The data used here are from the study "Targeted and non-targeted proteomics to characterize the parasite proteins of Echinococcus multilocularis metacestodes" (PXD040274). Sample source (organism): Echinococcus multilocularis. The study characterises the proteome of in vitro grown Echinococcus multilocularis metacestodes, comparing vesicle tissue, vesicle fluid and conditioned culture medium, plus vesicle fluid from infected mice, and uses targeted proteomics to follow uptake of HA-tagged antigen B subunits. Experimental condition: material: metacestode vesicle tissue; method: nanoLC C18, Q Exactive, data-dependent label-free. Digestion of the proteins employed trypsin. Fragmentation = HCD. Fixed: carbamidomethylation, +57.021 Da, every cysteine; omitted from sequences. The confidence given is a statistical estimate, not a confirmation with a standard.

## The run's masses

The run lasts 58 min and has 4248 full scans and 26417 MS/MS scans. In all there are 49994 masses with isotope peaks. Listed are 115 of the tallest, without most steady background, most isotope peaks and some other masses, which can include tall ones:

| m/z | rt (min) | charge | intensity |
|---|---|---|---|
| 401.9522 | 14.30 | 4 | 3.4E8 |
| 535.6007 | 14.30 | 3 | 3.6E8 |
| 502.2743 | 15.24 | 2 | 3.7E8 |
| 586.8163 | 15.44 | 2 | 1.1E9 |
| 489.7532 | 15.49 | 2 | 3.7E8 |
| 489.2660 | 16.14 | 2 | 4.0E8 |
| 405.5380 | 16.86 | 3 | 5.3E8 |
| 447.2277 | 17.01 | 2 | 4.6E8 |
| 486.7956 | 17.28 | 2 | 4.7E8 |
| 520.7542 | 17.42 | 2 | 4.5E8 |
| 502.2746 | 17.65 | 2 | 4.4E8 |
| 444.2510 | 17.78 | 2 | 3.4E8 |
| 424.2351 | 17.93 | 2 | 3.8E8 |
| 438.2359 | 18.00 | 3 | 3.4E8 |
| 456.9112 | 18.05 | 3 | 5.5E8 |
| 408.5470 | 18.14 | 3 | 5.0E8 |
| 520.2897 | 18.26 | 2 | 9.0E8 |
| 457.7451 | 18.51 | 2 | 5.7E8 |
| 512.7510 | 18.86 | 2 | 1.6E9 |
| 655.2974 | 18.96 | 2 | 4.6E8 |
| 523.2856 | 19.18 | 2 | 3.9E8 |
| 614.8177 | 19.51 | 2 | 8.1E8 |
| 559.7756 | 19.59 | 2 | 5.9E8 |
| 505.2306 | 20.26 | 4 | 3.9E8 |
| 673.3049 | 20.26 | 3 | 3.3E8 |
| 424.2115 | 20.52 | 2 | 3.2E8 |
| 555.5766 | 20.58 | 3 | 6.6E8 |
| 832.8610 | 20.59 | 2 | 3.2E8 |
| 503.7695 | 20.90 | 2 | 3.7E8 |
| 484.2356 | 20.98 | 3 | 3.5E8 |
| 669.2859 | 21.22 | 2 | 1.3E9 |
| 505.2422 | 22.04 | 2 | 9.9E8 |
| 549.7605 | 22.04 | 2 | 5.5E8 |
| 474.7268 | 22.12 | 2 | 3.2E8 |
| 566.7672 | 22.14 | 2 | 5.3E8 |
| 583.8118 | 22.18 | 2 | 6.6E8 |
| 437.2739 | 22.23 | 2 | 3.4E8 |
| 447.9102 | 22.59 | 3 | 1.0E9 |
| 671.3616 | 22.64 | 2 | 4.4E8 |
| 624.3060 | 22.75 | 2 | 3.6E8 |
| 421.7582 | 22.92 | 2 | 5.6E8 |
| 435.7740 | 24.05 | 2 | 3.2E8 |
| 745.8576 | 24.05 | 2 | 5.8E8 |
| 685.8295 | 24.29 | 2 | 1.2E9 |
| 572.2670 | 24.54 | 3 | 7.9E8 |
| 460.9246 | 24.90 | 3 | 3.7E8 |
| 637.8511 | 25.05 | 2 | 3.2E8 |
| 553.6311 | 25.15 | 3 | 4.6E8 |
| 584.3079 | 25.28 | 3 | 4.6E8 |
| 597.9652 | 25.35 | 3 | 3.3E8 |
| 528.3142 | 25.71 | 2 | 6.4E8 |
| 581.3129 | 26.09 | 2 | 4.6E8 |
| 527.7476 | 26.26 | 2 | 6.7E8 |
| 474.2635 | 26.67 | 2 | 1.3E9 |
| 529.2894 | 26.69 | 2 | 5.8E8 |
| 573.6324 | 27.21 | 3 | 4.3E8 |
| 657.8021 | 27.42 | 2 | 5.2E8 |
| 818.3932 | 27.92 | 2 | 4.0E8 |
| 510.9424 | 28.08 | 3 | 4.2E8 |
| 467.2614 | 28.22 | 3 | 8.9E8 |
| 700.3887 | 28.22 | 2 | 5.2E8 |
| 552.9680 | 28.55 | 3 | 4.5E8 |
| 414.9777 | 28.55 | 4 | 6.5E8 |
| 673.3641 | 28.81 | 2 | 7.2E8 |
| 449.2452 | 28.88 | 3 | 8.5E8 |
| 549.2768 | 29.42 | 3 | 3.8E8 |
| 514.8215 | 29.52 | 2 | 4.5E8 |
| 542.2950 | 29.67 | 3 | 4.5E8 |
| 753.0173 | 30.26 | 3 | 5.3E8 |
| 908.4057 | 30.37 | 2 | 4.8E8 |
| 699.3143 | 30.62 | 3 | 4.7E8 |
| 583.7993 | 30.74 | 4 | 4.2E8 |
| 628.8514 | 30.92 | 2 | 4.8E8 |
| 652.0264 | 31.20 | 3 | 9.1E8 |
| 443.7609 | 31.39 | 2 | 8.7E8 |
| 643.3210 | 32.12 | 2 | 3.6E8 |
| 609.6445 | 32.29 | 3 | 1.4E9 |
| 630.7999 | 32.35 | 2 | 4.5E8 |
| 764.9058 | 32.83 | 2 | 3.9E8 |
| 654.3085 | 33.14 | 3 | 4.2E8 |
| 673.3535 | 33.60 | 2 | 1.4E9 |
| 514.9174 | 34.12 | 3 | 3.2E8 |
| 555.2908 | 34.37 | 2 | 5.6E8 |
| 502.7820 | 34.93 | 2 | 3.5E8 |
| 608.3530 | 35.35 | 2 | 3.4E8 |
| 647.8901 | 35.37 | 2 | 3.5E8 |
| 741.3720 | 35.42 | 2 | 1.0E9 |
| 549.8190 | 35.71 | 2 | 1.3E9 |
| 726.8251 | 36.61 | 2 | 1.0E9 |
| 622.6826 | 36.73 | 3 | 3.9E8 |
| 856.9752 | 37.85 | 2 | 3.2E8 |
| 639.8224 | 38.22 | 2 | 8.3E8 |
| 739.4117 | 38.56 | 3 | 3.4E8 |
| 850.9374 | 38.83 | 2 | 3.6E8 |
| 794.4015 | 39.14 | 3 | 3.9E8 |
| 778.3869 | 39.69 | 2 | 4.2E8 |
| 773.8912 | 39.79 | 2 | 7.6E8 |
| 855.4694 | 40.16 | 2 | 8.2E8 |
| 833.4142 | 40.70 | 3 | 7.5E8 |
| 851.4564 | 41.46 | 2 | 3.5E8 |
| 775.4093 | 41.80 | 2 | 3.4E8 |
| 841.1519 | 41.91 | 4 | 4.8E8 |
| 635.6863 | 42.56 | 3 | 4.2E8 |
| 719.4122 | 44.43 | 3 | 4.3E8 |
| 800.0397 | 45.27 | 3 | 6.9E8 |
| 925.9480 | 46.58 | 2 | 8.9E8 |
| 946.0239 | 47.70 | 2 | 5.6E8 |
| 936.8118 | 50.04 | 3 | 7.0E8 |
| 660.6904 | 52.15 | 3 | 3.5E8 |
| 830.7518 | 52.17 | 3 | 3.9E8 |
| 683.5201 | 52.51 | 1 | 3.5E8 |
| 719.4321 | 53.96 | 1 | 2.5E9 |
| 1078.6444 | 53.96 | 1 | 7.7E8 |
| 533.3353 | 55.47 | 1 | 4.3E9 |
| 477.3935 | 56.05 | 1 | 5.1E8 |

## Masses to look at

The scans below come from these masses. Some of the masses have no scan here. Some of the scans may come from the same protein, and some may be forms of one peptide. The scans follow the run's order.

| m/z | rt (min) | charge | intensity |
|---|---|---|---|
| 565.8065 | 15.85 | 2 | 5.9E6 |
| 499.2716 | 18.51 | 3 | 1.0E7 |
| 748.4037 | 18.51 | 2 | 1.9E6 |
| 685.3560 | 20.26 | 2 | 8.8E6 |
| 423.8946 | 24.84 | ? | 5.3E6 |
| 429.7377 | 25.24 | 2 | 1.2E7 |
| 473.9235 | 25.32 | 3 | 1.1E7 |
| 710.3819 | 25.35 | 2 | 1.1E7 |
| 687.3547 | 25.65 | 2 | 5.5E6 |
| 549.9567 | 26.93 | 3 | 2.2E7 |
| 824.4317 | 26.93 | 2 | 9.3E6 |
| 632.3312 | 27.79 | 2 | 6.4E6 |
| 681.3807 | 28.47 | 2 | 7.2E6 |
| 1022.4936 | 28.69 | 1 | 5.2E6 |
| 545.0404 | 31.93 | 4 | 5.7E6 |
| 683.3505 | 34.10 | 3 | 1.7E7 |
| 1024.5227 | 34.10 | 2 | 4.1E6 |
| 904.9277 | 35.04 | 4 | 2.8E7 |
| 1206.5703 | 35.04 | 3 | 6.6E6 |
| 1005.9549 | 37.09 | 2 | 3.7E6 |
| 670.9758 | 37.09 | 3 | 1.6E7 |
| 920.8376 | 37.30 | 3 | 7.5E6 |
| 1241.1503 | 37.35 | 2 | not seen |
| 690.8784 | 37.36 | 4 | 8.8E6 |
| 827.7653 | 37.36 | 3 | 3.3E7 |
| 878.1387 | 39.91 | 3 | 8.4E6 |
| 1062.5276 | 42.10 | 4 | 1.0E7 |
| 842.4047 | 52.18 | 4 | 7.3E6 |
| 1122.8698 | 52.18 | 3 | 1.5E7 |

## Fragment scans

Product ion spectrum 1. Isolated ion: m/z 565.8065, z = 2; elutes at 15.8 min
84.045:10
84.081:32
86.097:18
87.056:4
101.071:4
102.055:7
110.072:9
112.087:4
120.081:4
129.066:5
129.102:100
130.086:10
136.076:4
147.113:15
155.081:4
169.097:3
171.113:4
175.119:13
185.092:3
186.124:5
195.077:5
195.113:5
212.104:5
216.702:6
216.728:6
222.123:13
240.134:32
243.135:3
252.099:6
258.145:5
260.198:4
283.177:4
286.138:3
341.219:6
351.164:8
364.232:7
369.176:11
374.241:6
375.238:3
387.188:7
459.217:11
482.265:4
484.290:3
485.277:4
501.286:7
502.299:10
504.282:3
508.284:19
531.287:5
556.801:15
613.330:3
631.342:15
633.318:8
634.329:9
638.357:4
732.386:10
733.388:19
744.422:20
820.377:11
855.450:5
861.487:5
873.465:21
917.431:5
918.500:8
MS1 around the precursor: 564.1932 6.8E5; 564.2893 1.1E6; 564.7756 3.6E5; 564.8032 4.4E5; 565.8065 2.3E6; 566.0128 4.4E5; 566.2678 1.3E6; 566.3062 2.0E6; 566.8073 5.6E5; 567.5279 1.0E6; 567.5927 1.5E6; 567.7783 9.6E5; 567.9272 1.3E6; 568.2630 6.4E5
Ions assigned: 147.113 is y1, 260.198 is y2, 374.241 is y3, 502.299 is y4, 631.342 is y5, 744.422 is y6, 873.465 is y7, 501.286 is y8(2+), 258.145 is b2, 387.188 is b3, 129.102 is y1-H2O, 130.086 is y1-NH3, 484.290 is y4-H2O, 485.277 is y4-NH3, 613.330 is y5-H2O, 855.450 is y7-H2O, 240.134 is b2-H2O, 369.176 is b3-H2O, 482.265 is b4-H2O, 102.055 is a1, 556.801 is precursor-H2O(2+), 84.045 is Imm-E-H2O, 84.081 is Imm-K-NH3, 86.097 is Imm-L/I, 87.056 is Imm-N, 101.071 is Imm-Q
Rank 1: EKELEQNLK
P(correct): 99%
From: Spectrin alpha actinin (EmuJ_000151600, A0A087VZH0)
Looks chimeric with: NPGKVEELSR (2+, m/z 564.80): 175.119 is y1, 212.104 is b2, 375.238 is y3, 504.282 is y4, 633.318 is y5, 732.386 is y6

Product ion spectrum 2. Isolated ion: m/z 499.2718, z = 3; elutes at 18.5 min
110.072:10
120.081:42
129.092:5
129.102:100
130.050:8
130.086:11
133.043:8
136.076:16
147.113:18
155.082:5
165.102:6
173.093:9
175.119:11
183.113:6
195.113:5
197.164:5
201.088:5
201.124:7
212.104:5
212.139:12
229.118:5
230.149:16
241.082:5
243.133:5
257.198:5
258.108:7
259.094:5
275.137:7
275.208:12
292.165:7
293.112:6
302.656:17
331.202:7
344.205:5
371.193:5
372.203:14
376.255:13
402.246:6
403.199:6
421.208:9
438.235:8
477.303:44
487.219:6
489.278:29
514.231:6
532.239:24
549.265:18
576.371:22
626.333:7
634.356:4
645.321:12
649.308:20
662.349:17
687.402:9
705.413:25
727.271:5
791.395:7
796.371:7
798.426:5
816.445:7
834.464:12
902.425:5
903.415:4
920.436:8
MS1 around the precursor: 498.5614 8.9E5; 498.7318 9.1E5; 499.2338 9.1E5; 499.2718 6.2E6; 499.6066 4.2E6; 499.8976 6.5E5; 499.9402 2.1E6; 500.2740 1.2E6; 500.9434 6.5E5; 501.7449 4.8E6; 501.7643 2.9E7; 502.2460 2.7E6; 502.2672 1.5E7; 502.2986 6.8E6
Ions assigned: 147.113 is y1, 275.208 is y2, 376.255 is y3, 477.303 is y4, 576.371 is y5, 705.413 is y6, 834.464 is y7, 292.165 is b2, 421.208 is b3, 549.265 is b4, 275.137 is b4(2+), 662.349 is b5, 791.395 is b6, 920.436 is b7, 129.102 is y1-H2O, 130.086 is y1-NH3, 257.198 is y2-H2O, 230.149 is y4-H2O(2+), 687.402 is y6-H2O, 344.205 is y6-H2O(2+), 816.445 is y7-H2O, 403.199 is b3-H2O, 532.239 is b4-NH3, 645.321 is b5-NH3, 902.425 is b7-H2O, 903.415 is b7-NH3, 634.356 is a5, 183.113 is internal VT-H2O, 201.124 is internal VT, 229.118 is internal EV, 241.082 is internal EE-H2O, 243.133 is internal LE, 258.108 is internal EQ, 259.094 is internal EE, 293.112 is internal YE, 371.193 is internal EQL, 136.076 is Imm-Y
Rank 1: KYEQLEEVTTKK
P(correct): 99%
From: Spectrin alpha actinin (EmuJ_000151600, A0A087VZH0)

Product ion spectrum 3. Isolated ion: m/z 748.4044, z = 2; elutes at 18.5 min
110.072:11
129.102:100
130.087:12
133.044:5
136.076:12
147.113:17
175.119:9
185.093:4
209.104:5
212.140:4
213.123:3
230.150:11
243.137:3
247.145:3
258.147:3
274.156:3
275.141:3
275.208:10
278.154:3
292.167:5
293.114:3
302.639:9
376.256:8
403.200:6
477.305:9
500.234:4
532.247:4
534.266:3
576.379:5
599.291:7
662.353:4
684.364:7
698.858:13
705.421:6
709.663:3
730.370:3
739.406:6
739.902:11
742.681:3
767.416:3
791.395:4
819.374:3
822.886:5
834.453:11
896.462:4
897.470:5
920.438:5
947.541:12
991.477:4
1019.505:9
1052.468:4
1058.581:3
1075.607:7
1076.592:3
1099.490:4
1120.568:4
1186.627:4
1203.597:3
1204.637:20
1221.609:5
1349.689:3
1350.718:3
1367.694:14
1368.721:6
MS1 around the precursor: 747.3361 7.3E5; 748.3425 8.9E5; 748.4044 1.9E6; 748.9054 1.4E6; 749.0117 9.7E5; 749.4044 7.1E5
The same neutral mass as scan 2, in a different charge state and at about the same time. Shared peaks include that scan's b7, y1, y2, y3, y4, y5, y6 and y7.
Ions assigned: 147.113 is y1, 275.208 is y2, 376.256 is y3, 477.305 is y4, 576.379 is y5, 705.421 is y6, 834.453 is y7, 947.541 is y8, 1075.607 is y9, 1204.637 is y10, 1367.694 is y11, 684.364 is y11(2+), 292.167 is b2, 662.353 is b5, 791.395 is b6, 920.438 is b7, 1019.505 is b8, 1120.568 is b9, 1221.609 is b10, 1349.689 is b11, 129.102 is y1-H2O, 130.087 is y1-NH3, 1058.581 is y9-NH3, 1186.627 is y10-H2O, 274.156 is b2-H2O, 275.141 is b2-NH3, 403.200 is b3-H2O, 532.247 is b4-NH3, 1203.597 is b10-H2O, 739.406 is precursor-H2O(2+), 739.902 is precursor-NH3(2+), 212.140 is internal TK-H2O, 230.150 is internal TK, 243.137 is internal LE, 293.114 is internal YE, 500.234 is internal EQLE, 136.076 is Imm-Y
Rank 1: KYEQLEEVTTKK
P(correct): 99%
From: Spectrin alpha actinin (EmuJ_000151600, A0A087VZH0)

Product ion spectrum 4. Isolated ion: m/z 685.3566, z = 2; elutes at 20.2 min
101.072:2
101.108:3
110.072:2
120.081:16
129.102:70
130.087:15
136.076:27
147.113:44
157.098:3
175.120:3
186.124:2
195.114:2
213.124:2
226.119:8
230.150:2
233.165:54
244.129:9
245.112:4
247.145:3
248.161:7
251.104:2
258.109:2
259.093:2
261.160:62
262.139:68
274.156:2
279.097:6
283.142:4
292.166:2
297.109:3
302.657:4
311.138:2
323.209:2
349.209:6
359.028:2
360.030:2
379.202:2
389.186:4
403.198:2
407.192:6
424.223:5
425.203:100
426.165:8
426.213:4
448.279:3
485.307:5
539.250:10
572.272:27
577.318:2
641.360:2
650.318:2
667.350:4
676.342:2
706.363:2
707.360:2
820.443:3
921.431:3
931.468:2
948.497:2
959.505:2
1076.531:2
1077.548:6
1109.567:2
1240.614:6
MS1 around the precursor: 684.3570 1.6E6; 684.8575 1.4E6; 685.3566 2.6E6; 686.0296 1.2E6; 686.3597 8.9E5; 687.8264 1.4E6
Ions assigned: 147.113 is y1, 248.161 is y2, 349.209 is y3, 448.279 is y4, 577.318 is y5, 706.363 is y6, 948.497 is y8, 1077.548 is y9, 1240.614 is y10, 292.166 is b2, 921.431 is b7, 129.102 is y1-H2O, 130.087 is y1-NH3, 230.150 is y2-H2O, 931.468 is y8-NH3, 274.156 is b2-H2O, 403.198 is b3-H2O, 101.108 is a1, 676.342 is precursor-NH3(2+), 136.076 is Imm-Y
Rank 1: KYEQ[Deamidated]LEEVTTK at M+1
P(correct): 85%
From: Spectrin alpha actinin (EmuJ_000151600, A0A087VZH0)

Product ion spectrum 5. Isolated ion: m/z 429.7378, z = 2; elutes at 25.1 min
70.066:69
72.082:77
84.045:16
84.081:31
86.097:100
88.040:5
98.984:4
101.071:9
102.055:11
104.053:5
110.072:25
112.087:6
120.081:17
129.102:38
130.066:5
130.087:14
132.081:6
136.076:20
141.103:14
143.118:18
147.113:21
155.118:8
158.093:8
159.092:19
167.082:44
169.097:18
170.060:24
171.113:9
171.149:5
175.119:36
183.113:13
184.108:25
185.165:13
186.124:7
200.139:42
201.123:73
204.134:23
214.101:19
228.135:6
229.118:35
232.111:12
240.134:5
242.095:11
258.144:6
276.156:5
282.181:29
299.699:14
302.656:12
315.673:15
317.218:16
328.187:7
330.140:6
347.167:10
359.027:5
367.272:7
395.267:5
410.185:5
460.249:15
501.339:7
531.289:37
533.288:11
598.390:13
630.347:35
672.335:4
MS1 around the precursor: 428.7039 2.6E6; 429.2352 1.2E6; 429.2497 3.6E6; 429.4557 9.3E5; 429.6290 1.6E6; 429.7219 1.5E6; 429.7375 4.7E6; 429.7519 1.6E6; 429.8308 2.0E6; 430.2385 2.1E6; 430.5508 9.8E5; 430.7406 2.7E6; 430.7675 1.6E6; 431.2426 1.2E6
Ions assigned: 175.119 is y1, 347.167 is y3, 460.249 is y4, 531.289 is y5, 229.118 is b2, 328.187 is b3, 158.093 is y1-NH3, 330.140 is y3-NH3, 88.040 is a1, 201.123 is a2, 72.082 is Imm-V, 86.097 is Imm-L/I, 112.087 is Imm-R-NH3
Rank 1: DLVALGDR
P(correct): 99%
From: Spectrin alpha actinin (EmuJ_000151600, A0A087VZH0)

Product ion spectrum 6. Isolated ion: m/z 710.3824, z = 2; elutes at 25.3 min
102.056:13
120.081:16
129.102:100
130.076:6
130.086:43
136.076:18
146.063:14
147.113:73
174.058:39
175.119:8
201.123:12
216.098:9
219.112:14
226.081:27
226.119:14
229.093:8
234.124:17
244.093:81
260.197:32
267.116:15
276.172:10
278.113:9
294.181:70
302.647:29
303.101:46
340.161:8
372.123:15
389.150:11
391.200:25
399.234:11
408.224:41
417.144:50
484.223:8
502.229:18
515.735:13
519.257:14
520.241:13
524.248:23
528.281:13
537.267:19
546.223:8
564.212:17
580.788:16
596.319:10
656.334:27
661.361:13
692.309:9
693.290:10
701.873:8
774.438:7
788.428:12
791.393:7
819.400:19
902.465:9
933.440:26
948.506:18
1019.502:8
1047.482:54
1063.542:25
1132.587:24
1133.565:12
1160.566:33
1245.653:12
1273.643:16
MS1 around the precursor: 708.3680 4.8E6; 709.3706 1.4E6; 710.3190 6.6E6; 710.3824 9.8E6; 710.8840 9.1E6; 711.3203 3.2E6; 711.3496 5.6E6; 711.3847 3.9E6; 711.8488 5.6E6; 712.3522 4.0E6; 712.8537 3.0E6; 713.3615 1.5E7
Ions assigned: 147.113 is y1, 260.197 is y2, 399.234 is b3, 528.281 is b4, 656.334 is b5, 819.400 is b6, 933.440 is b7, 1047.482 is b8, 524.248 is b8(2+), 1160.566 is b9, 580.788 is b9(2+), 1273.643 is b10, 129.102 is y1-H2O, 130.086 is y1-NH3, 1245.653 is y10-H2O, 515.735 is b8-NH3(2+), 701.873 is precursor-NH3(2+), 102.056 is Imm-E, 136.076 is Imm-Y
Rank 1: RLEEQYNNLLK
P(correct): 99%
From: Spectrin alpha actinin (EmuJ_000151600, A0A087VZH0)

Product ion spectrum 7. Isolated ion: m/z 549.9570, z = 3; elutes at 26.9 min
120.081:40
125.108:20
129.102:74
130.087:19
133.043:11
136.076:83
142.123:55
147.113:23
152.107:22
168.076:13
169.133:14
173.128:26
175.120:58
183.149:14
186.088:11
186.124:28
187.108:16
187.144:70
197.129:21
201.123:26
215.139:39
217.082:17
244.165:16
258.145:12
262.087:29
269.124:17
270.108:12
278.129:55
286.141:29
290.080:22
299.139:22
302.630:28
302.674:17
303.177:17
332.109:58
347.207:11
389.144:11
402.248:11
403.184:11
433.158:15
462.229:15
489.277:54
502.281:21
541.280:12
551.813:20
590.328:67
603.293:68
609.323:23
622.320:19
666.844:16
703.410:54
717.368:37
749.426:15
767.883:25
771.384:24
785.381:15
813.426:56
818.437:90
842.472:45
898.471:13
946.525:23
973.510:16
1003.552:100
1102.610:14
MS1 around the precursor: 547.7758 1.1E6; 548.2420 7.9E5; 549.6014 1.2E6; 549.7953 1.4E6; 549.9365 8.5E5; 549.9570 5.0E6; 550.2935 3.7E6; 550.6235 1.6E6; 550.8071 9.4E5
Ions assigned: 175.120 is y1, 303.177 is y2, 402.248 is y3, 489.277 is y4, 590.328 is y5, 703.410 is y6, 818.437 is y7, 946.525 is y8, 1003.552 is y9, 502.281 is y9(2+), 1102.610 is y10, 551.813 is y10(2+), 609.323 is y11(2+), 666.844 is y12(2+), 717.368 is y13(2+), 767.883 is y14(2+), 215.139 is b2, 197.129 is b2-H2O, 187.144 is a2, 332.109 is internal TDD, 433.158 is internal TTDD
Rank 1: LTTDDVGKDLTSVQR
P(correct): 99%
From: Spectrin alpha actinin (EmuJ_000151600, A0A087VZH0)

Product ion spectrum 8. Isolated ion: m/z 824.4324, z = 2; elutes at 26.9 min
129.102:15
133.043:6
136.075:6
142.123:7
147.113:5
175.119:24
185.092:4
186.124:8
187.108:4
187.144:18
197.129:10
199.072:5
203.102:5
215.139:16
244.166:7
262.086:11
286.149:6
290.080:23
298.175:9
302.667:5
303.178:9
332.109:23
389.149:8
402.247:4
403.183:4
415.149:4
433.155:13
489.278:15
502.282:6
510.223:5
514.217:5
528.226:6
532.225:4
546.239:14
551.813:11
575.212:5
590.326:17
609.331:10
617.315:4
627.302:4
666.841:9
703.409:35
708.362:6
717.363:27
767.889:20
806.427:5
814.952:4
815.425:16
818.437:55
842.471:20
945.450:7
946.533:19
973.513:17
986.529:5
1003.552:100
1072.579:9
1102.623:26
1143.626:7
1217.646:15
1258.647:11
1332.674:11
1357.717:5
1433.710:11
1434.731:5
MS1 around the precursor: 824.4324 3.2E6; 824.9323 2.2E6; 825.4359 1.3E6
Same neutral mass as scan 7, in a different charge state and at about the same time. Shared peaks include that scan's y9, y9(2+), y10, y10(2+), y11(2+), y12(2+), y13(2+) and y14(2+).
Ions assigned: 175.119 is y1, 303.178 is y2, 402.247 is y3, 489.278 is y4, 590.326 is y5, 703.409 is y6, 818.437 is y7, 946.533 is y8, 1003.552 is y9, 502.282 is y9(2+), 1102.623 is y10, 551.813 is y10(2+), 1217.646 is y11, 609.331 is y11(2+), 1332.674 is y12, 666.841 is y12(2+), 1433.710 is y13, 717.363 is y13(2+), 767.889 is y14(2+), 215.139 is b2, 546.239 is b5, 945.450 is b9, 286.149 is y2-NH3, 986.529 is y9-NH3, 708.362 is y13-H2O(2+), 197.129 is b2-H2O, 298.175 is b3-H2O, 528.226 is b5-H2O, 627.302 is b6-H2O, 187.144 is a2, 815.425 is precursor-H2O(2+), 185.092 is internal TT-H2O, 186.124 is internal GK, 187.108 is internal SV, 203.102 is internal TT, 332.109 is internal TDD, 433.155 is internal TTDD
Rank 1: LTTDDVGKDLTSVQR
P(correct): 99%
From: Spectrin alpha actinin (EmuJ_000151600, A0A087VZH0)

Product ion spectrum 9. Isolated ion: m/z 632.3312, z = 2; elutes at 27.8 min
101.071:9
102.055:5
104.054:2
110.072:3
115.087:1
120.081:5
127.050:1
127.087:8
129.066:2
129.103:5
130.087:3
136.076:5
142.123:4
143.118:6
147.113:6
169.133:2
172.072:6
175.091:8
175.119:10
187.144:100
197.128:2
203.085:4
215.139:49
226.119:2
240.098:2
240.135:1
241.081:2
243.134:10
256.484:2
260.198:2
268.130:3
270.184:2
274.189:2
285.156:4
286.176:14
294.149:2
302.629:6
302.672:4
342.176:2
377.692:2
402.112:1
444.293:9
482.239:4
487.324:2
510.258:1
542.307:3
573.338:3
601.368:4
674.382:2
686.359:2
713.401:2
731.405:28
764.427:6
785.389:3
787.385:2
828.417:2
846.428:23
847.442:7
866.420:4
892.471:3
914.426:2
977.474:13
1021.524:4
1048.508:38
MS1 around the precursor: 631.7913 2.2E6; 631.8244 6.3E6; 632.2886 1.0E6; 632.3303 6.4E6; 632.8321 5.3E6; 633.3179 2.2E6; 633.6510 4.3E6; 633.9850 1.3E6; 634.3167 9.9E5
Compared with scan 6, this peptide measures about 156.10 Da lighter. The peaks in common include scan 6's y1 and y2. Moved by the same mass: scan 6's b3 to 243.134 (b2 here).
Ions assigned: 147.113 is y1, 260.198 is y2, 487.324 is y4, 601.368 is y5, 764.427 is y6, 1021.524 is y8, 243.134 is b2, 129.103 is y1-H2O, 130.087 is y1-NH3, 215.139 is a2, 101.071 is Imm-Q, 102.055 is Imm-E, 136.076 is Imm-Y
Rank 1: LEEQYNNLLK
P(correct): 95%
From: Spectrin alpha actinin (EmuJ_000151600, A0A087VZH0)

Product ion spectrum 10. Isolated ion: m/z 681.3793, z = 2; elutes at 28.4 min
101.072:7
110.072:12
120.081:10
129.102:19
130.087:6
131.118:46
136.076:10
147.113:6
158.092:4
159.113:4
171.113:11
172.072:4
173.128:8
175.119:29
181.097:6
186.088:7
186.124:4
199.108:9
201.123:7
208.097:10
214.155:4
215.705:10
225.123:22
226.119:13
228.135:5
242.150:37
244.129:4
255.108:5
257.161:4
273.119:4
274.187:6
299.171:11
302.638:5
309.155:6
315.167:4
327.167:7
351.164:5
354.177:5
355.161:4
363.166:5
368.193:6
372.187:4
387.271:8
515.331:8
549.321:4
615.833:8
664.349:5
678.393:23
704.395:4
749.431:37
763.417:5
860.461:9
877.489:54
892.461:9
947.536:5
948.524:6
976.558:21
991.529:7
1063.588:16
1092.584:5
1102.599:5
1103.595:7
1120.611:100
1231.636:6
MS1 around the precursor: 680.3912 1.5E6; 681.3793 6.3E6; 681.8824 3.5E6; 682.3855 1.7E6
Ions assigned: 175.119 is y1, 274.187 is y2, 387.271 is y3, 515.331 is y4, 678.393 is y5, 749.431 is y6, 877.489 is y7, 976.558 is y8, 1063.588 is y9, 1120.611 is y10, 242.150 is b2, 299.171 is b3, 158.092 is y1-NH3, 257.161 is y2-NH3, 860.461 is y7-NH3, 1102.599 is y10-H2O, 1231.636 is y11-NH3, 615.833 is y11-H2O(2+), 225.123 is b2-NH3, 368.193 is b4-H2O, 214.155 is a2, 186.088 is internal QG, 226.119 is internal GSV-H2O, 228.135 is internal VQ, 244.129 is internal GSV, 255.108 is internal QGS-H2O, 273.119 is internal QGS, 315.167 is internal SVQ, 363.166 is internal QAY, 372.187 is internal QGSV, 101.072 is Imm-Q, 136.076 is Imm-Y, 1103.595 is y10-H2O M+1
Rank 1: LQGSVQAYQLVR
P(correct): 99%
From: Spectrin alpha actinin (EmuJ_000151600, A0A087VZH0)
Looks chimeric with: GNPTVEVDLTTSK (2+, m/z 680.85): 147.113 is y1, 172.072 is b2, 549.321 is y5, 664.349 is y6, 763.417 is y7, 892.461 is y8, 991.529 is y9, 1092.584 is y10

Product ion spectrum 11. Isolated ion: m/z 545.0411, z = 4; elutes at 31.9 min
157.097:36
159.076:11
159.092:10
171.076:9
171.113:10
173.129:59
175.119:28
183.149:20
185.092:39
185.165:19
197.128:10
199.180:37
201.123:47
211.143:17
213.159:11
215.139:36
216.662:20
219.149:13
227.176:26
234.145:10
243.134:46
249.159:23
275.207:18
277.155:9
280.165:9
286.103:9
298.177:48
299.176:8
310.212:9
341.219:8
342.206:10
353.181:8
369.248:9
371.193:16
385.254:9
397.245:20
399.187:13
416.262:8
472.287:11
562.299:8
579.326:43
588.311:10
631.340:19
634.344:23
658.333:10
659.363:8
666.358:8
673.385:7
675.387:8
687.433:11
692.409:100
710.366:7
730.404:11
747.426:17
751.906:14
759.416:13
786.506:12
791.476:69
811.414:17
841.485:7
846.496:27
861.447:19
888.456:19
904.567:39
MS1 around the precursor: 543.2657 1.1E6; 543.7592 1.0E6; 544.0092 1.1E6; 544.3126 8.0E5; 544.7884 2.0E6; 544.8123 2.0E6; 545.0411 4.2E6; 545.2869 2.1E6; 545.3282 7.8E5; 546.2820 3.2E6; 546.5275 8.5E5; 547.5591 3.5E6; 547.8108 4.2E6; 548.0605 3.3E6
Ions assigned: 275.207 is y2, 687.433 is y6, 786.506 is y7, 751.906 is y14(2+), 286.103 is b3-H2O, 399.187 is b4-H2O
Rank 1: ESSLVGTSGDDVDKVDALIKK at M+1
P(correct): 60%
From: Spectrin alpha actinin (EmuJ_000151600, A0A087VZH0), if the peptide is right

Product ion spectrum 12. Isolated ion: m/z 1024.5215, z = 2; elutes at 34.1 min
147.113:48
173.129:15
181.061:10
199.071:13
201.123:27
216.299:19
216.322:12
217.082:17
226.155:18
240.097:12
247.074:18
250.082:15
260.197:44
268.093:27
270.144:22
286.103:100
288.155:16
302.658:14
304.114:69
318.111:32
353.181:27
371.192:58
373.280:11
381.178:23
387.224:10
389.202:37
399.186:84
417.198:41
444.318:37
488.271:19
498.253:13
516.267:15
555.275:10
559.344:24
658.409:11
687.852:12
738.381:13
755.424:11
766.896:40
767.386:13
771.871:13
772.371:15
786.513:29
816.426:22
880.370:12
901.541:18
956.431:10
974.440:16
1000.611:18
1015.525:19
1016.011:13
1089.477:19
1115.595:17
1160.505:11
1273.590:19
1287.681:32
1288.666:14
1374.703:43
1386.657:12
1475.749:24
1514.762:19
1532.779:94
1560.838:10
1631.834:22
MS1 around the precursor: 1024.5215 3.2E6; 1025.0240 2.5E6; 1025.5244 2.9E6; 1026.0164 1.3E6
Ions assigned: 147.113 is y1, 260.197 is y2, 373.280 is y3, 444.318 is y4, 559.344 is y5, 658.409 is y6, 786.513 is y7, 901.541 is y8, 1000.611 is y9, 1287.681 is y12, 1374.703 is y13, 687.852 is y13(2+), 1475.749 is y14, 738.381 is y14(2+), 1532.779 is y15, 766.896 is y15(2+), 1631.834 is y16, 816.426 is y16(2+), 217.082 is b2, 304.114 is b3, 417.198 is b4, 516.267 is b5, 1514.762 is y15-H2O, 199.071 is b2-H2O, 286.103 is b3-H2O, 399.186 is b4-H2O, 498.253 is b5-H2O, 555.275 is b6-H2O, 389.202 is a4, 488.271 is a5, 1015.525 is precursor-H2O(2+), 1016.011 is precursor-NH3(2+), 173.129 is internal SL-CO, 201.123 is internal SL, 270.144 is internal SSL-H2O, 288.155 is internal SSL, 387.224 is internal SSLV
Rank 1: ESSLVGTSGDDVDKVDALIK
P(correct): 99%
From: Spectrin alpha actinin (EmuJ_000151600, A0A087VZH0)

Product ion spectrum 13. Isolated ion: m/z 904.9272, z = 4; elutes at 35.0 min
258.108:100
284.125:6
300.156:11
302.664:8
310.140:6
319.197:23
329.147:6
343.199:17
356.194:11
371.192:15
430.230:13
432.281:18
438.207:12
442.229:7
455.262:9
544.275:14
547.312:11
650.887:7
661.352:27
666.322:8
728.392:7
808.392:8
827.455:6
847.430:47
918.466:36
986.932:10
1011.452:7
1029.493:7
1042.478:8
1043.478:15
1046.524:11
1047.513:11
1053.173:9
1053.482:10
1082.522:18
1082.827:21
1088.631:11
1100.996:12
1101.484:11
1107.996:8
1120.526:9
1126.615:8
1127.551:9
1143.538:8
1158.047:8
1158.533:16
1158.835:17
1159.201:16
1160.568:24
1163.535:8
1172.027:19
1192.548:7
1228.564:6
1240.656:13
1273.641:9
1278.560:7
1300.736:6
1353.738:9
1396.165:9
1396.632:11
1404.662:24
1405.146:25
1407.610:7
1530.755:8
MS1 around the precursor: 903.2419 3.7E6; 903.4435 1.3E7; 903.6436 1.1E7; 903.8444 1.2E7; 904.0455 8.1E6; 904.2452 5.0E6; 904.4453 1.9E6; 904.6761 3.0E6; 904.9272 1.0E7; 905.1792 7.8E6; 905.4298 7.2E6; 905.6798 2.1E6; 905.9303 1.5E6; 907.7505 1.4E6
Ions assigned: 319.197 is y3, 432.281 is y4, 547.312 is y5, 661.352 is y6, 847.430 is y7, 918.466 is y8, 1046.524 is y9, 1160.568 is y10, 1273.641 is y11, 1530.755 is y13, 1042.478 is y17(2+), 1404.662 is y24(2+), 1158.533 is y30(3+), 258.108 is b3, 371.192 is b4, 442.229 is b5, 808.392 is b8, 1043.478 is b19(2+), 1107.996 is b20(2+), 1172.027 is b21(2+), 1228.564 is b22(2+), 1029.493 is y9-NH3, 1143.538 is y10-NH3, 343.199 is a4, 300.156 is internal ADL, 329.147 is internal QEA, 356.194 is internal QIN, 438.207 is internal AQTH
Rank 1: AADLAQTHPQEAEGICQHQEQINQAWNDLTAK at M+1
P(correct): 99%
From: Spectrin alpha actinin (EmuJ_000151600, A0A087VZH0)

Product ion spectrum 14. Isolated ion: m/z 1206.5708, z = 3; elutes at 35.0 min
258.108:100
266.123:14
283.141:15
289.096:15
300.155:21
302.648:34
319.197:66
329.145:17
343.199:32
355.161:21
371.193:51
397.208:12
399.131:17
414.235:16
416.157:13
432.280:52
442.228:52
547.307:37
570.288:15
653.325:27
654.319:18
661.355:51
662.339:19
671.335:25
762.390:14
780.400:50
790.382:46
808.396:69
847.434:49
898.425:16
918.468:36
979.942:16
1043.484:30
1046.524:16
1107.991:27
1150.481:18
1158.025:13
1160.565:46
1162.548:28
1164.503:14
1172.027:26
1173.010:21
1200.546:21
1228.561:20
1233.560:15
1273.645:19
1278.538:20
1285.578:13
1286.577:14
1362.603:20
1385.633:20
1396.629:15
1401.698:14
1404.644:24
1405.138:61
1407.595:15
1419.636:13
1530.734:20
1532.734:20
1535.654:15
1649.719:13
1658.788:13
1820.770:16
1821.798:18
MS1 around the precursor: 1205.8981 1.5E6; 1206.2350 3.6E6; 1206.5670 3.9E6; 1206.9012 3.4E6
Ions assigned: 319.197 is y3, 432.280 is y4, 547.307 is y5, 661.355 is y6, 847.434 is y7, 918.468 is y8, 1046.524 is y9, 1160.565 is y10, 1273.645 is y11, 1401.698 is y12, 1530.734 is y13, 1658.788 is y14, 898.425 is y15(2+), 1404.644 is y24(2+), 258.108 is b3, 371.193 is b4, 442.228 is b5, 570.288 is b6, 671.335 is b7, 808.396 is b8, 1162.548 is b11, 1362.603 is b13, 1419.636 is b14, 1532.734 is b15, 1043.484 is b19(2+), 1107.991 is b20(2+), 1172.027 is b21(2+), 1228.561 is b22(2+), 1285.578 is b23(2+), 653.325 is b7-H2O, 654.319 is b7-NH3, 790.382 is b8-H2O, 343.199 is a4, 414.235 is a5, 780.400 is a8, 266.123 is internal QH, 289.096 is internal CQ, 300.155 is internal ADL, 329.145 is internal QEA, 355.161 is internal PQE, 416.157 is internal WND, 1405.138 is y24(2+) M+1
Rank 1: AADLAQTHPQEAEGICQHQEQINQAWNDLTAK at M+2
P(correct): 99%
From: Spectrin alpha actinin (EmuJ_000151600, A0A087VZH0)

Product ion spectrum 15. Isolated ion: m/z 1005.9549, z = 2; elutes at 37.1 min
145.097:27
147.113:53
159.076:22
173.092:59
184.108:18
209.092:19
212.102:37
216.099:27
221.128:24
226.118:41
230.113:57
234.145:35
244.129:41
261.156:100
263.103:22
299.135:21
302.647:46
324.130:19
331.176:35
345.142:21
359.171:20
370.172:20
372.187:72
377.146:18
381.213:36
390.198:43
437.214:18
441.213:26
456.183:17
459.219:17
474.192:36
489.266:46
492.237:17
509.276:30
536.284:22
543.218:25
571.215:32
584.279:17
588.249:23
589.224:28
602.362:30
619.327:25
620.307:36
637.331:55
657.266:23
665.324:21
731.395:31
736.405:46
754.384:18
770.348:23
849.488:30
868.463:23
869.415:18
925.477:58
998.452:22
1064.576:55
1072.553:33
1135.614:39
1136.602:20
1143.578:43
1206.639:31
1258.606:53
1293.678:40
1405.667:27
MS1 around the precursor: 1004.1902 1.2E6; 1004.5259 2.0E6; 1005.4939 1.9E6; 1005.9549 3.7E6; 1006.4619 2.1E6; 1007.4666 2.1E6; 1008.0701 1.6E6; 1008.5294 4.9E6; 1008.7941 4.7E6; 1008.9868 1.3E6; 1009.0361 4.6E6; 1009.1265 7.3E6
Ions assigned: 147.113 is y1, 261.156 is y2, 390.198 is y3, 489.266 is y4, 731.395 is y6, 868.463 is y7, 925.477 is y8, 1072.553 is y9, 1143.578 is y10, 1258.606 is y11, 1405.667 is y12, 230.113 is b3, 244.129 is y2-NH3, 372.187 is y3-H2O, 212.102 is b3-H2O, 359.171 is b4-H2O, 474.192 is b5-H2O, 588.249 is b6-H2O, 589.224 is b6-NH3, 159.076 is internal GT, 263.103 is internal FD, 324.130 is internal GHE, 377.146 is internal FDN, 437.214 is internal GHEL
Rank 1: AGTFDNFDAFGHELVENK
P(correct): 90%
From: Spectrin alpha actinin (EmuJ_000151600, A0A087VZH0)

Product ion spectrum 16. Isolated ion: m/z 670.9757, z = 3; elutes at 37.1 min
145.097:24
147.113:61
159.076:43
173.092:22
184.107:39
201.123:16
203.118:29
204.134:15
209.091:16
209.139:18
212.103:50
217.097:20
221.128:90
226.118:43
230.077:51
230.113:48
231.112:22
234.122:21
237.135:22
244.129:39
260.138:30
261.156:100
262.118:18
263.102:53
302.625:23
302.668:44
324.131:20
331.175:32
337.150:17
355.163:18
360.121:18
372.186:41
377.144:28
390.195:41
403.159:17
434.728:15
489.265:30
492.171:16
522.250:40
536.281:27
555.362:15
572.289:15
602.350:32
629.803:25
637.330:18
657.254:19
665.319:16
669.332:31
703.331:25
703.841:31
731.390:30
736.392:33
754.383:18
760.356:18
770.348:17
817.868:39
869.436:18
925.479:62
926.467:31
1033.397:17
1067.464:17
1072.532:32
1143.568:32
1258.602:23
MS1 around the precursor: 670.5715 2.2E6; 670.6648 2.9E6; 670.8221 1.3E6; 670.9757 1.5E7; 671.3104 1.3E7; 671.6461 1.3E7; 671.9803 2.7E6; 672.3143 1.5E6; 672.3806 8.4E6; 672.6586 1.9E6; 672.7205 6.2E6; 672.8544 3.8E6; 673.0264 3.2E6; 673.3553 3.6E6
Same neutral mass as scan 15, at another charge and at about the same time. Recurring here: that scan's y2, y3, y4, y6, y8, y9, y10 and y11.
Ions assigned: 147.113 is y1, 261.156 is y2, 390.195 is y3, 489.265 is y4, 602.350 is y5, 731.390 is y6, 434.728 is y7(2+), 925.479 is y8, 1072.532 is y9, 1143.568 is y10, 572.289 is y10(2+), 1258.602 is y11, 629.803 is y11(2+), 703.331 is y12(2+), 760.356 is y13(2+), 817.868 is y14(2+), 230.113 is b3, 244.129 is y2-NH3, 372.186 is y3-H2O, 212.103 is b3-H2O, 324.131 is internal GHE, 377.144 is internal FDN, 492.171 is internal DNFD
Rank 1: AGTFDNFDAFGHELVENK
P(correct): 99%
From: Spectrin alpha actinin (EmuJ_000151600, A0A087VZH0)

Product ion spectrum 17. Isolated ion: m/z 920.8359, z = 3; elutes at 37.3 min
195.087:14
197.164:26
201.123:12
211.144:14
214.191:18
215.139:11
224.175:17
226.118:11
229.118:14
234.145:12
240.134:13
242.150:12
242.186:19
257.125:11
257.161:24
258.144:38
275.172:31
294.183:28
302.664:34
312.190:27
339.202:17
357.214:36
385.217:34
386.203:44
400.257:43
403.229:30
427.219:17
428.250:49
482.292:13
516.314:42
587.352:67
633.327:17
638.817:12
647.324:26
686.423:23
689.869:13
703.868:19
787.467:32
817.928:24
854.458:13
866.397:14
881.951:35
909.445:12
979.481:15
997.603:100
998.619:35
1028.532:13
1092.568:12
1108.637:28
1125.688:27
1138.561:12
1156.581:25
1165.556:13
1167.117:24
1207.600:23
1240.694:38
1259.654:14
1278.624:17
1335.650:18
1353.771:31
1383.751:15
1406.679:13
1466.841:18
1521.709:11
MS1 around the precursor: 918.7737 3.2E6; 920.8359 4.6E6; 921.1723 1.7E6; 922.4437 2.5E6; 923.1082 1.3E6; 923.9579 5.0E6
Ions assigned: 275.172 is y2, 403.229 is y3, 516.314 is y4, 587.352 is y5, 294.183 is y5(2+), 686.423 is y6, 787.467 is y7, 997.603 is y9, 1240.694 is y11, 1353.771 is y12, 1466.841 is y13, 1259.654 is y23(2+), 242.186 is b2, 357.214 is b3, 428.250 is b4, 854.458 is b8, 1156.581 is b11, 647.324 is b12(2+), 703.868 is b13(2+), 817.928 is b15(2+), 881.951 is b16(2+), 257.161 is y2-H2O, 258.144 is y2-NH3, 385.217 is y3-H2O, 386.203 is y3-NH3, 1108.637 is y10-NH3, 224.175 is b2-H2O, 339.202 is b3-H2O, 1138.561 is b11-H2O, 638.817 is b12-NH3(2+), 1028.532 is b19-H2O(2+), 214.191 is a2, 400.257 is a4, 201.123 is internal TV, 211.144 is internal PL, 215.139 is internal LT, 226.118 is internal QP, 229.118 is internal ID, 242.150 is internal LQ, 257.125 is internal QQ, 312.190 is internal PLT, 427.219 is internal PLTD
Rank 1: KIDAPLTDSQSHLLDQPLTVALQQK at M+1
P(correct): 99%
From: Spectrin alpha actinin (EmuJ_000151600, A0A087VZH0)

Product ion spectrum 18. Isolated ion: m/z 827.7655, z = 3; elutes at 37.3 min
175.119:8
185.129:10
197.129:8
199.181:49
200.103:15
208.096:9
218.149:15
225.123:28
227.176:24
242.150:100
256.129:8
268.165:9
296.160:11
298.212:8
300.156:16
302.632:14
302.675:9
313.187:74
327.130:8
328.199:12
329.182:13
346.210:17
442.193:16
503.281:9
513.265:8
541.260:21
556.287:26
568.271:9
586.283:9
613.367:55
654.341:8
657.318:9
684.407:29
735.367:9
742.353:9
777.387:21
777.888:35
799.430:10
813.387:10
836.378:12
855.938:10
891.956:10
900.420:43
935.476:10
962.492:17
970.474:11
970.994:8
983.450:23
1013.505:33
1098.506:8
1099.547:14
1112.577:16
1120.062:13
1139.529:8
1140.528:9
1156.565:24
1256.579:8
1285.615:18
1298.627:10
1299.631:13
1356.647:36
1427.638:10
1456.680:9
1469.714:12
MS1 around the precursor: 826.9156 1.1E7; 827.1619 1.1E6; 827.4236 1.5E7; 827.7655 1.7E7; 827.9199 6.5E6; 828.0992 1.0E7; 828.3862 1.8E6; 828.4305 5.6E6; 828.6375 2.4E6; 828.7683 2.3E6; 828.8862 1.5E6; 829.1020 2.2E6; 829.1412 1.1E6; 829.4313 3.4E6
Ions assigned: 218.149 is y2, 346.210 is y3, 613.367 is y6, 684.407 is y7, 799.430 is y8, 962.492 is y9, 1099.547 is y10, 1156.565 is y11, 1285.615 is y12, 1356.647 is y13, 1469.714 is y14, 735.367 is y14(2+), 855.938 is y17(2+), 1120.062 is y23(2+), 242.150 is b2, 313.187 is b3, 328.199 is y3-H2O, 329.182 is y3-NH3, 1139.529 is y11-NH3, 225.123 is b2-NH3, 296.160 is b3-NH3, 185.129 is internal AL, 199.181 is internal LL-CO, 200.103 is internal QA, 227.176 is internal LL, 268.165 is internal PGI, 298.212 is internal ALL, 300.156 is internal ALD, 1140.528 is y11-NH3 M+1
Rank 1: IQALDASAGALLAEGHYDAPGIQAK at M+1
P(correct): 99%
From: Spectrin alpha actinin (EmuJ_000151600, A0A087VZH0)

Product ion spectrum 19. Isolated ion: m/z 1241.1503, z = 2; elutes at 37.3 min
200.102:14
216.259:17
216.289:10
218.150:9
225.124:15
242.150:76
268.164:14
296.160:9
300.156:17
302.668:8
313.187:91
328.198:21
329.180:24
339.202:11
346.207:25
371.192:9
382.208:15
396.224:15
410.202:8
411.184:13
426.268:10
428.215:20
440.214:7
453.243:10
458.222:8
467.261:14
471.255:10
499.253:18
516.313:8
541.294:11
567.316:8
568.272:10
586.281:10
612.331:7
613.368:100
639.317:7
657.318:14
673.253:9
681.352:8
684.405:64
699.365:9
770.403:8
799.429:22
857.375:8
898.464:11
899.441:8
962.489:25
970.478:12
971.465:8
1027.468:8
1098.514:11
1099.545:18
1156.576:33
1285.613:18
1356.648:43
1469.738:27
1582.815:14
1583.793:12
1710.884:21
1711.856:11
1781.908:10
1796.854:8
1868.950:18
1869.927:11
Ions assigned: 218.150 is y2, 346.207 is y3, 516.313 is y5, 613.368 is y6, 684.405 is y7, 799.429 is y8, 962.489 is y9, 1099.545 is y10, 1156.576 is y11, 1285.613 is y12, 1356.648 is y13, 1469.738 is y14, 1582.815 is y15, 1710.884 is y17, 1781.908 is y18, 1868.950 is y19, 242.150 is b2, 313.187 is b3, 426.268 is b4, 541.294 is b5, 612.331 is b6, 699.365 is b7, 770.403 is b8, 898.464 is b10, 1796.854 is b18, 328.198 is y3-H2O, 329.180 is y3-NH3, 225.124 is b2-NH3, 296.160 is b3-NH3, 681.352 is b7-H2O, 200.102 is internal QA, 268.164 is internal PGI, 300.156 is internal ALD, 339.202 is internal APGI, 371.192 is internal ALDA, 396.224 is internal PGIQ, 428.215 is internal QALD, 467.261 is internal PGIQA
Rank 1: IQALDASAGALLAEGHYDAPGIQAK at M+1
P(correct): 99%
From: Spectrin alpha actinin (EmuJ_000151600, A0A087VZH0)

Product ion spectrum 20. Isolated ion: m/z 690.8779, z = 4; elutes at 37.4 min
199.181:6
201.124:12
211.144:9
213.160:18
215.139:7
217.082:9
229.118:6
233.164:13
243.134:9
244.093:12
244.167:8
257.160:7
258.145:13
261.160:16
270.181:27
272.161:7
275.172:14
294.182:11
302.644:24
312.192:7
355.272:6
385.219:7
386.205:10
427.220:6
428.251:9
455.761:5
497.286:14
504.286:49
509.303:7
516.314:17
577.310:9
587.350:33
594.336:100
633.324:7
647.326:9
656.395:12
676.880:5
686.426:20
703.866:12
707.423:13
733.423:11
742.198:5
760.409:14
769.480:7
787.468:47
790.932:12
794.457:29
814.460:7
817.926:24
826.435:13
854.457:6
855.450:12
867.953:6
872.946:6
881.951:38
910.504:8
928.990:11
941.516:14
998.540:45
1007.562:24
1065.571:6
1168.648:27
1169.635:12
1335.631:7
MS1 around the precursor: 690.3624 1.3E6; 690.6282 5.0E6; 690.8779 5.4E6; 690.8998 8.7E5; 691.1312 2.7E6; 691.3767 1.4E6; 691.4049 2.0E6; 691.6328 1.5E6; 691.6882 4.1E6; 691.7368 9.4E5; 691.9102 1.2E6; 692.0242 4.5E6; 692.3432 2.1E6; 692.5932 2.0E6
Ions assigned: 275.172 is y2, 516.314 is y4, 587.350 is y5, 294.182 is y5(2+), 686.426 is y6, 787.468 is y7, 428.251 is b4, 854.457 is b8, 647.326 is b12(2+), 703.866 is b13(2+), 760.409 is b14(2+), 817.926 is b15(2+), 881.951 is b16(2+), 257.160 is y2-H2O, 258.145 is y2-NH3, 385.219 is y3-H2O, 386.205 is y3-NH3, 872.946 is b16-H2O(2+), 272.161 is internal TVA, 312.192 is internal PLT, 427.220 is internal PLTD
Rank 1: KIDAPLTDSQSHLLDQPLTVALQQK at M+1
P(correct): 99%
From: Spectrin alpha actinin (EmuJ_000151600, A0A087VZH0)

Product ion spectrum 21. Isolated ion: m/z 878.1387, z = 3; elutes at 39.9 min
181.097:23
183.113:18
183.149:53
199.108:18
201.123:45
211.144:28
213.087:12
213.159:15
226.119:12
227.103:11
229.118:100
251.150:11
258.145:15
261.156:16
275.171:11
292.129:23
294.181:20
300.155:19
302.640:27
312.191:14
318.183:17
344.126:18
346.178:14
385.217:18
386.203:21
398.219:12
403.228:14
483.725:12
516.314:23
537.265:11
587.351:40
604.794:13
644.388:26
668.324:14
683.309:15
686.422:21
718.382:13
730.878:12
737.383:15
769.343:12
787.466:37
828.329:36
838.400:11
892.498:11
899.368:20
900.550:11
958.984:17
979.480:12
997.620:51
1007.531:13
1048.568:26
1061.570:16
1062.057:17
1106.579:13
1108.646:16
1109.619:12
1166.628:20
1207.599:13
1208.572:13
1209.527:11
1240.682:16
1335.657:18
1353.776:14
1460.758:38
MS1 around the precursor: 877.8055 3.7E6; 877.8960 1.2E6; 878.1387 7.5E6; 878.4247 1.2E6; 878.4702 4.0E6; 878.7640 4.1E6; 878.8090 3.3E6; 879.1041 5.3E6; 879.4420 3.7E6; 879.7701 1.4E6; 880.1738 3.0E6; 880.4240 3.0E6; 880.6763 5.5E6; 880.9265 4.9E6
Ions assigned: 275.171 is y2, 403.228 is y3, 516.314 is y4, 587.351 is y5, 294.181 is y5(2+), 686.422 is y6, 787.466 is y7, 900.550 is y8, 1240.682 is y11, 1353.776 is y12, 1061.570 is y19(2+), 1166.628 is y21(2+), 229.118 is b2, 300.155 is b3, 258.145 is y2-NH3, 385.217 is y3-H2O, 386.203 is y3-NH3, 1108.646 is y10-NH3, 1106.579 is b21-NH3(2+), 201.123 is a2, 183.149 is internal PL-CO, 211.144 is internal PL, 226.119 is internal QP, 251.150 is internal HL, 312.191 is internal PLT
Rank 1: IDAPLTDSQSHLLDQPLTVALQQK at M+1
P(correct): 99%
From: Spectrin alpha actinin (EmuJ_000151600, A0A087VZH0)

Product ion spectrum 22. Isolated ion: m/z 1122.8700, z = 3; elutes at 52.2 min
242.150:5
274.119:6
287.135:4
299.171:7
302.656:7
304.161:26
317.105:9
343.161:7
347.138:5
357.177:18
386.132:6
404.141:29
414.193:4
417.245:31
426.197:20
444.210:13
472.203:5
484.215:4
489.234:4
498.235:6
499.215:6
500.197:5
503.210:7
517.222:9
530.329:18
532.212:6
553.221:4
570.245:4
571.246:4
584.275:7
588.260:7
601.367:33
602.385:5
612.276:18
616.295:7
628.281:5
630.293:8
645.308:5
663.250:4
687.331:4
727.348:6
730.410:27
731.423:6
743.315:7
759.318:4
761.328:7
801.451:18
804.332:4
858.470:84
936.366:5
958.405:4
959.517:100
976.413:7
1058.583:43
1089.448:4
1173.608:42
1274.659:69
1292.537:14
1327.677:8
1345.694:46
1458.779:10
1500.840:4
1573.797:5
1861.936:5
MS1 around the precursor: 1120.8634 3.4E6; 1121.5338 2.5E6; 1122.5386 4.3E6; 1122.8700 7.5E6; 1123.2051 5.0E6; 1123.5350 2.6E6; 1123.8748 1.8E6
Ions assigned: 304.161 is y2, 417.245 is y3, 530.329 is y4, 601.367 is y5, 730.410 is y6, 801.451 is y7, 858.470 is y8, 959.517 is y9, 1058.583 is y10, 1173.608 is y11, 1274.659 is y12, 1345.694 is y13, 1458.779 is y14, 1573.797 is y15, 357.177 is b3, 444.210 is b4, 630.293 is b5, 761.328 is b6, 976.413 is b8, 1292.537 is b11, 287.135 is y2-NH3, 1327.677 is y13-H2O, 426.197 is b4-H2O, 612.276 is b5-H2O, 743.315 is b6-H2O, 958.405 is b8-H2O, 1089.448 is b9-H2O, 242.150 is internal LQ, 274.119 is internal SW, 299.171 is internal NAL, 343.161 is internal NDL, 347.138 is internal MNT, 404.141 is internal SSND
Rank 1: DLQSWMNTMNALVSSNDLATDVTGAEALIER at M+1
P(correct): 95%
From: Spectrin alpha actinin (EmuJ_000151600, A0A087VZH0)

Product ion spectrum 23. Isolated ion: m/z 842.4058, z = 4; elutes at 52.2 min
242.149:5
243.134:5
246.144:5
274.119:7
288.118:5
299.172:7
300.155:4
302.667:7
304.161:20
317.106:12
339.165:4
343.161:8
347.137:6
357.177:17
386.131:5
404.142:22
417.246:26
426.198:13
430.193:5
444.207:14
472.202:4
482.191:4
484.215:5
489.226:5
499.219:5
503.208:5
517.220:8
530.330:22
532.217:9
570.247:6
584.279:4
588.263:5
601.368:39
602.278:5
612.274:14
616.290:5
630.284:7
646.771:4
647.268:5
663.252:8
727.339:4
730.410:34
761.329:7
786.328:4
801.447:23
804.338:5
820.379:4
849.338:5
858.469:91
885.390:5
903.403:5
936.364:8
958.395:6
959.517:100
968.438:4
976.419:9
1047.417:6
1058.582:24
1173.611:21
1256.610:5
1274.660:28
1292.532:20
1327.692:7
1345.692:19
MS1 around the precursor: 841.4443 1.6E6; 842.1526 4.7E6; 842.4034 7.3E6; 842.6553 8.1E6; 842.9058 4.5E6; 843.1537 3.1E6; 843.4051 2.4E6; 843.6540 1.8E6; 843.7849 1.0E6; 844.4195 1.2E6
Ions assigned: 304.161 is y2, 417.246 is y3, 530.330 is y4, 601.368 is y5, 730.410 is y6, 801.447 is y7, 858.469 is y8, 959.517 is y9, 1058.582 is y10, 1173.611 is y11, 1274.660 is y12, 1345.692 is y13, 357.177 is b3, 444.207 is b4, 630.284 is b5, 761.329 is b6, 976.419 is b8, 1292.532 is b11, 1327.692 is y13-H2O, 339.165 is b3-H2O, 426.198 is b4-H2O, 612.274 is b5-H2O, 242.149 is internal LQ, 243.134 is internal IE, 274.119 is internal SW, 288.118 is internal ATD, 299.172 is internal NAL, 300.155 is internal DLA, 343.161 is internal NDL, 347.137 is internal MNT, 404.142 is internal SSND, 430.193 is internal SNDL
Rank 1: DLQSWMNTMNALVSSNDLATDVTGAEALIER at M+1
P(correct): 95%
From: Spectrin alpha actinin (EmuJ_000151600, A0A087VZH0)

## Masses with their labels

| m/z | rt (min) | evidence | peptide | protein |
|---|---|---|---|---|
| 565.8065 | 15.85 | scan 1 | EKELEQNLK | Spectrin alpha actinin (A0A087VZH0) |
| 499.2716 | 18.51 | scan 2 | KYEQLEEVTTKK | Spectrin alpha actinin (A0A087VZH0) |
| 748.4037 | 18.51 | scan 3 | KYEQLEEVTTKK | Spectrin alpha actinin (A0A087VZH0) |
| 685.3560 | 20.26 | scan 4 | KYEQ[Deamidated]LEEVTTK at M+1 | Spectrin alpha actinin (A0A087VZH0) |
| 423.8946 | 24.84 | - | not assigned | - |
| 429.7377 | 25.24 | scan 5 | DLVALGDR | Spectrin alpha actinin (A0A087VZH0) |
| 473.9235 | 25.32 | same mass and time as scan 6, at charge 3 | RLEEQYNNLLK | Spectrin alpha actinin (A0A087VZH0) |
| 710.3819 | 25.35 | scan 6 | RLEEQYNNLLK | Spectrin alpha actinin (A0A087VZH0) |
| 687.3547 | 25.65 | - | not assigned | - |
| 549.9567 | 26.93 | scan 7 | LTTDDVGKDLTSVQR | Spectrin alpha actinin (A0A087VZH0) |
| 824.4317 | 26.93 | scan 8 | LTTDDVGKDLTSVQR | Spectrin alpha actinin (A0A087VZH0) |
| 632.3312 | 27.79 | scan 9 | LEEQYNNLLK | Spectrin alpha actinin (A0A087VZH0) |
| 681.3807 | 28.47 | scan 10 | LQGSVQAYQLVR | Spectrin alpha actinin (A0A087VZH0) |
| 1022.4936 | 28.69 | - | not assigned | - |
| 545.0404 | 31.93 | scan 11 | ESSLVGTSGDDVDKVDALIKK at M+1 (uncertain) | Spectrin alpha actinin (A0A087VZH0), if the peptide is right |
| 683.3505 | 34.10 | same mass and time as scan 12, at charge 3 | ESSLVGTSGDDVDKVDALIK | Spectrin alpha actinin (A0A087VZH0) |
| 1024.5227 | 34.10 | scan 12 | ESSLVGTSGDDVDKVDALIK | Spectrin alpha actinin (A0A087VZH0) |
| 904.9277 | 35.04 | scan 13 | AADLAQTHPQEAEGICQHQEQINQAWNDLTAK at M+1 | Spectrin alpha actinin (A0A087VZH0) |
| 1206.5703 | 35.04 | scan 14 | AADLAQTHPQEAEGICQHQEQINQAWNDLTAK at M+2 | Spectrin alpha actinin (A0A087VZH0) |
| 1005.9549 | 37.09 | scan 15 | AGTFDNFDAFGHELVENK | Spectrin alpha actinin (A0A087VZH0) |
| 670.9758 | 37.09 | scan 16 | AGTFDNFDAFGHELVENK | Spectrin alpha actinin (A0A087VZH0) |
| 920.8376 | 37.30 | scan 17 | KIDAPLTDSQSHLLDQPLTVALQQK at M+1 | Spectrin alpha actinin (A0A087VZH0) |
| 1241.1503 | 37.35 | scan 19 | IQALDASAGALLAEGHYDAPGIQAK at M+1 | Spectrin alpha actinin (A0A087VZH0) |
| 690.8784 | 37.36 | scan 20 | KIDAPLTDSQSHLLDQPLTVALQQK at M+1 | Spectrin alpha actinin (A0A087VZH0) |
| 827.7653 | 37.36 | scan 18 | IQALDASAGALLAEGHYDAPGIQAK at M+1 | Spectrin alpha actinin (A0A087VZH0) |
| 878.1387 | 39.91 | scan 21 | IDAPLTDSQSHLLDQPLTVALQQK at M+1 | Spectrin alpha actinin (A0A087VZH0) |
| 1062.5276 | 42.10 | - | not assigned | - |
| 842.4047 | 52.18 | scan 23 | DLQSWMNTMNALVSSNDLATDVTGAEALIER at M+1 | Spectrin alpha actinin (A0A087VZH0) |
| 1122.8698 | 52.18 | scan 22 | DLQSWMNTMNALVSSNDLATDVTGAEALIER at M+1 | Spectrin alpha actinin (A0A087VZH0) |

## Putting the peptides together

- Scans 1, 2, 3, 4, 5, 6, 7, 8, 9, 10, 12, 13, 14, 15, 16, 17, 18, 19, 20, 21, 22 and 23: 15 peptides of Spectrin alpha actinin (EmuJ_000151600, A0A087VZH0). These scans cover residues 1039-1074, 1083-1094, 1176-1187, 1218-1232, 1243-1250, 1258-1289, 1312-1342, 1354-1371, 1400-1408, 1427-1446 and 1462-1486 of its 2430 residues. Scan 11 may belong here too.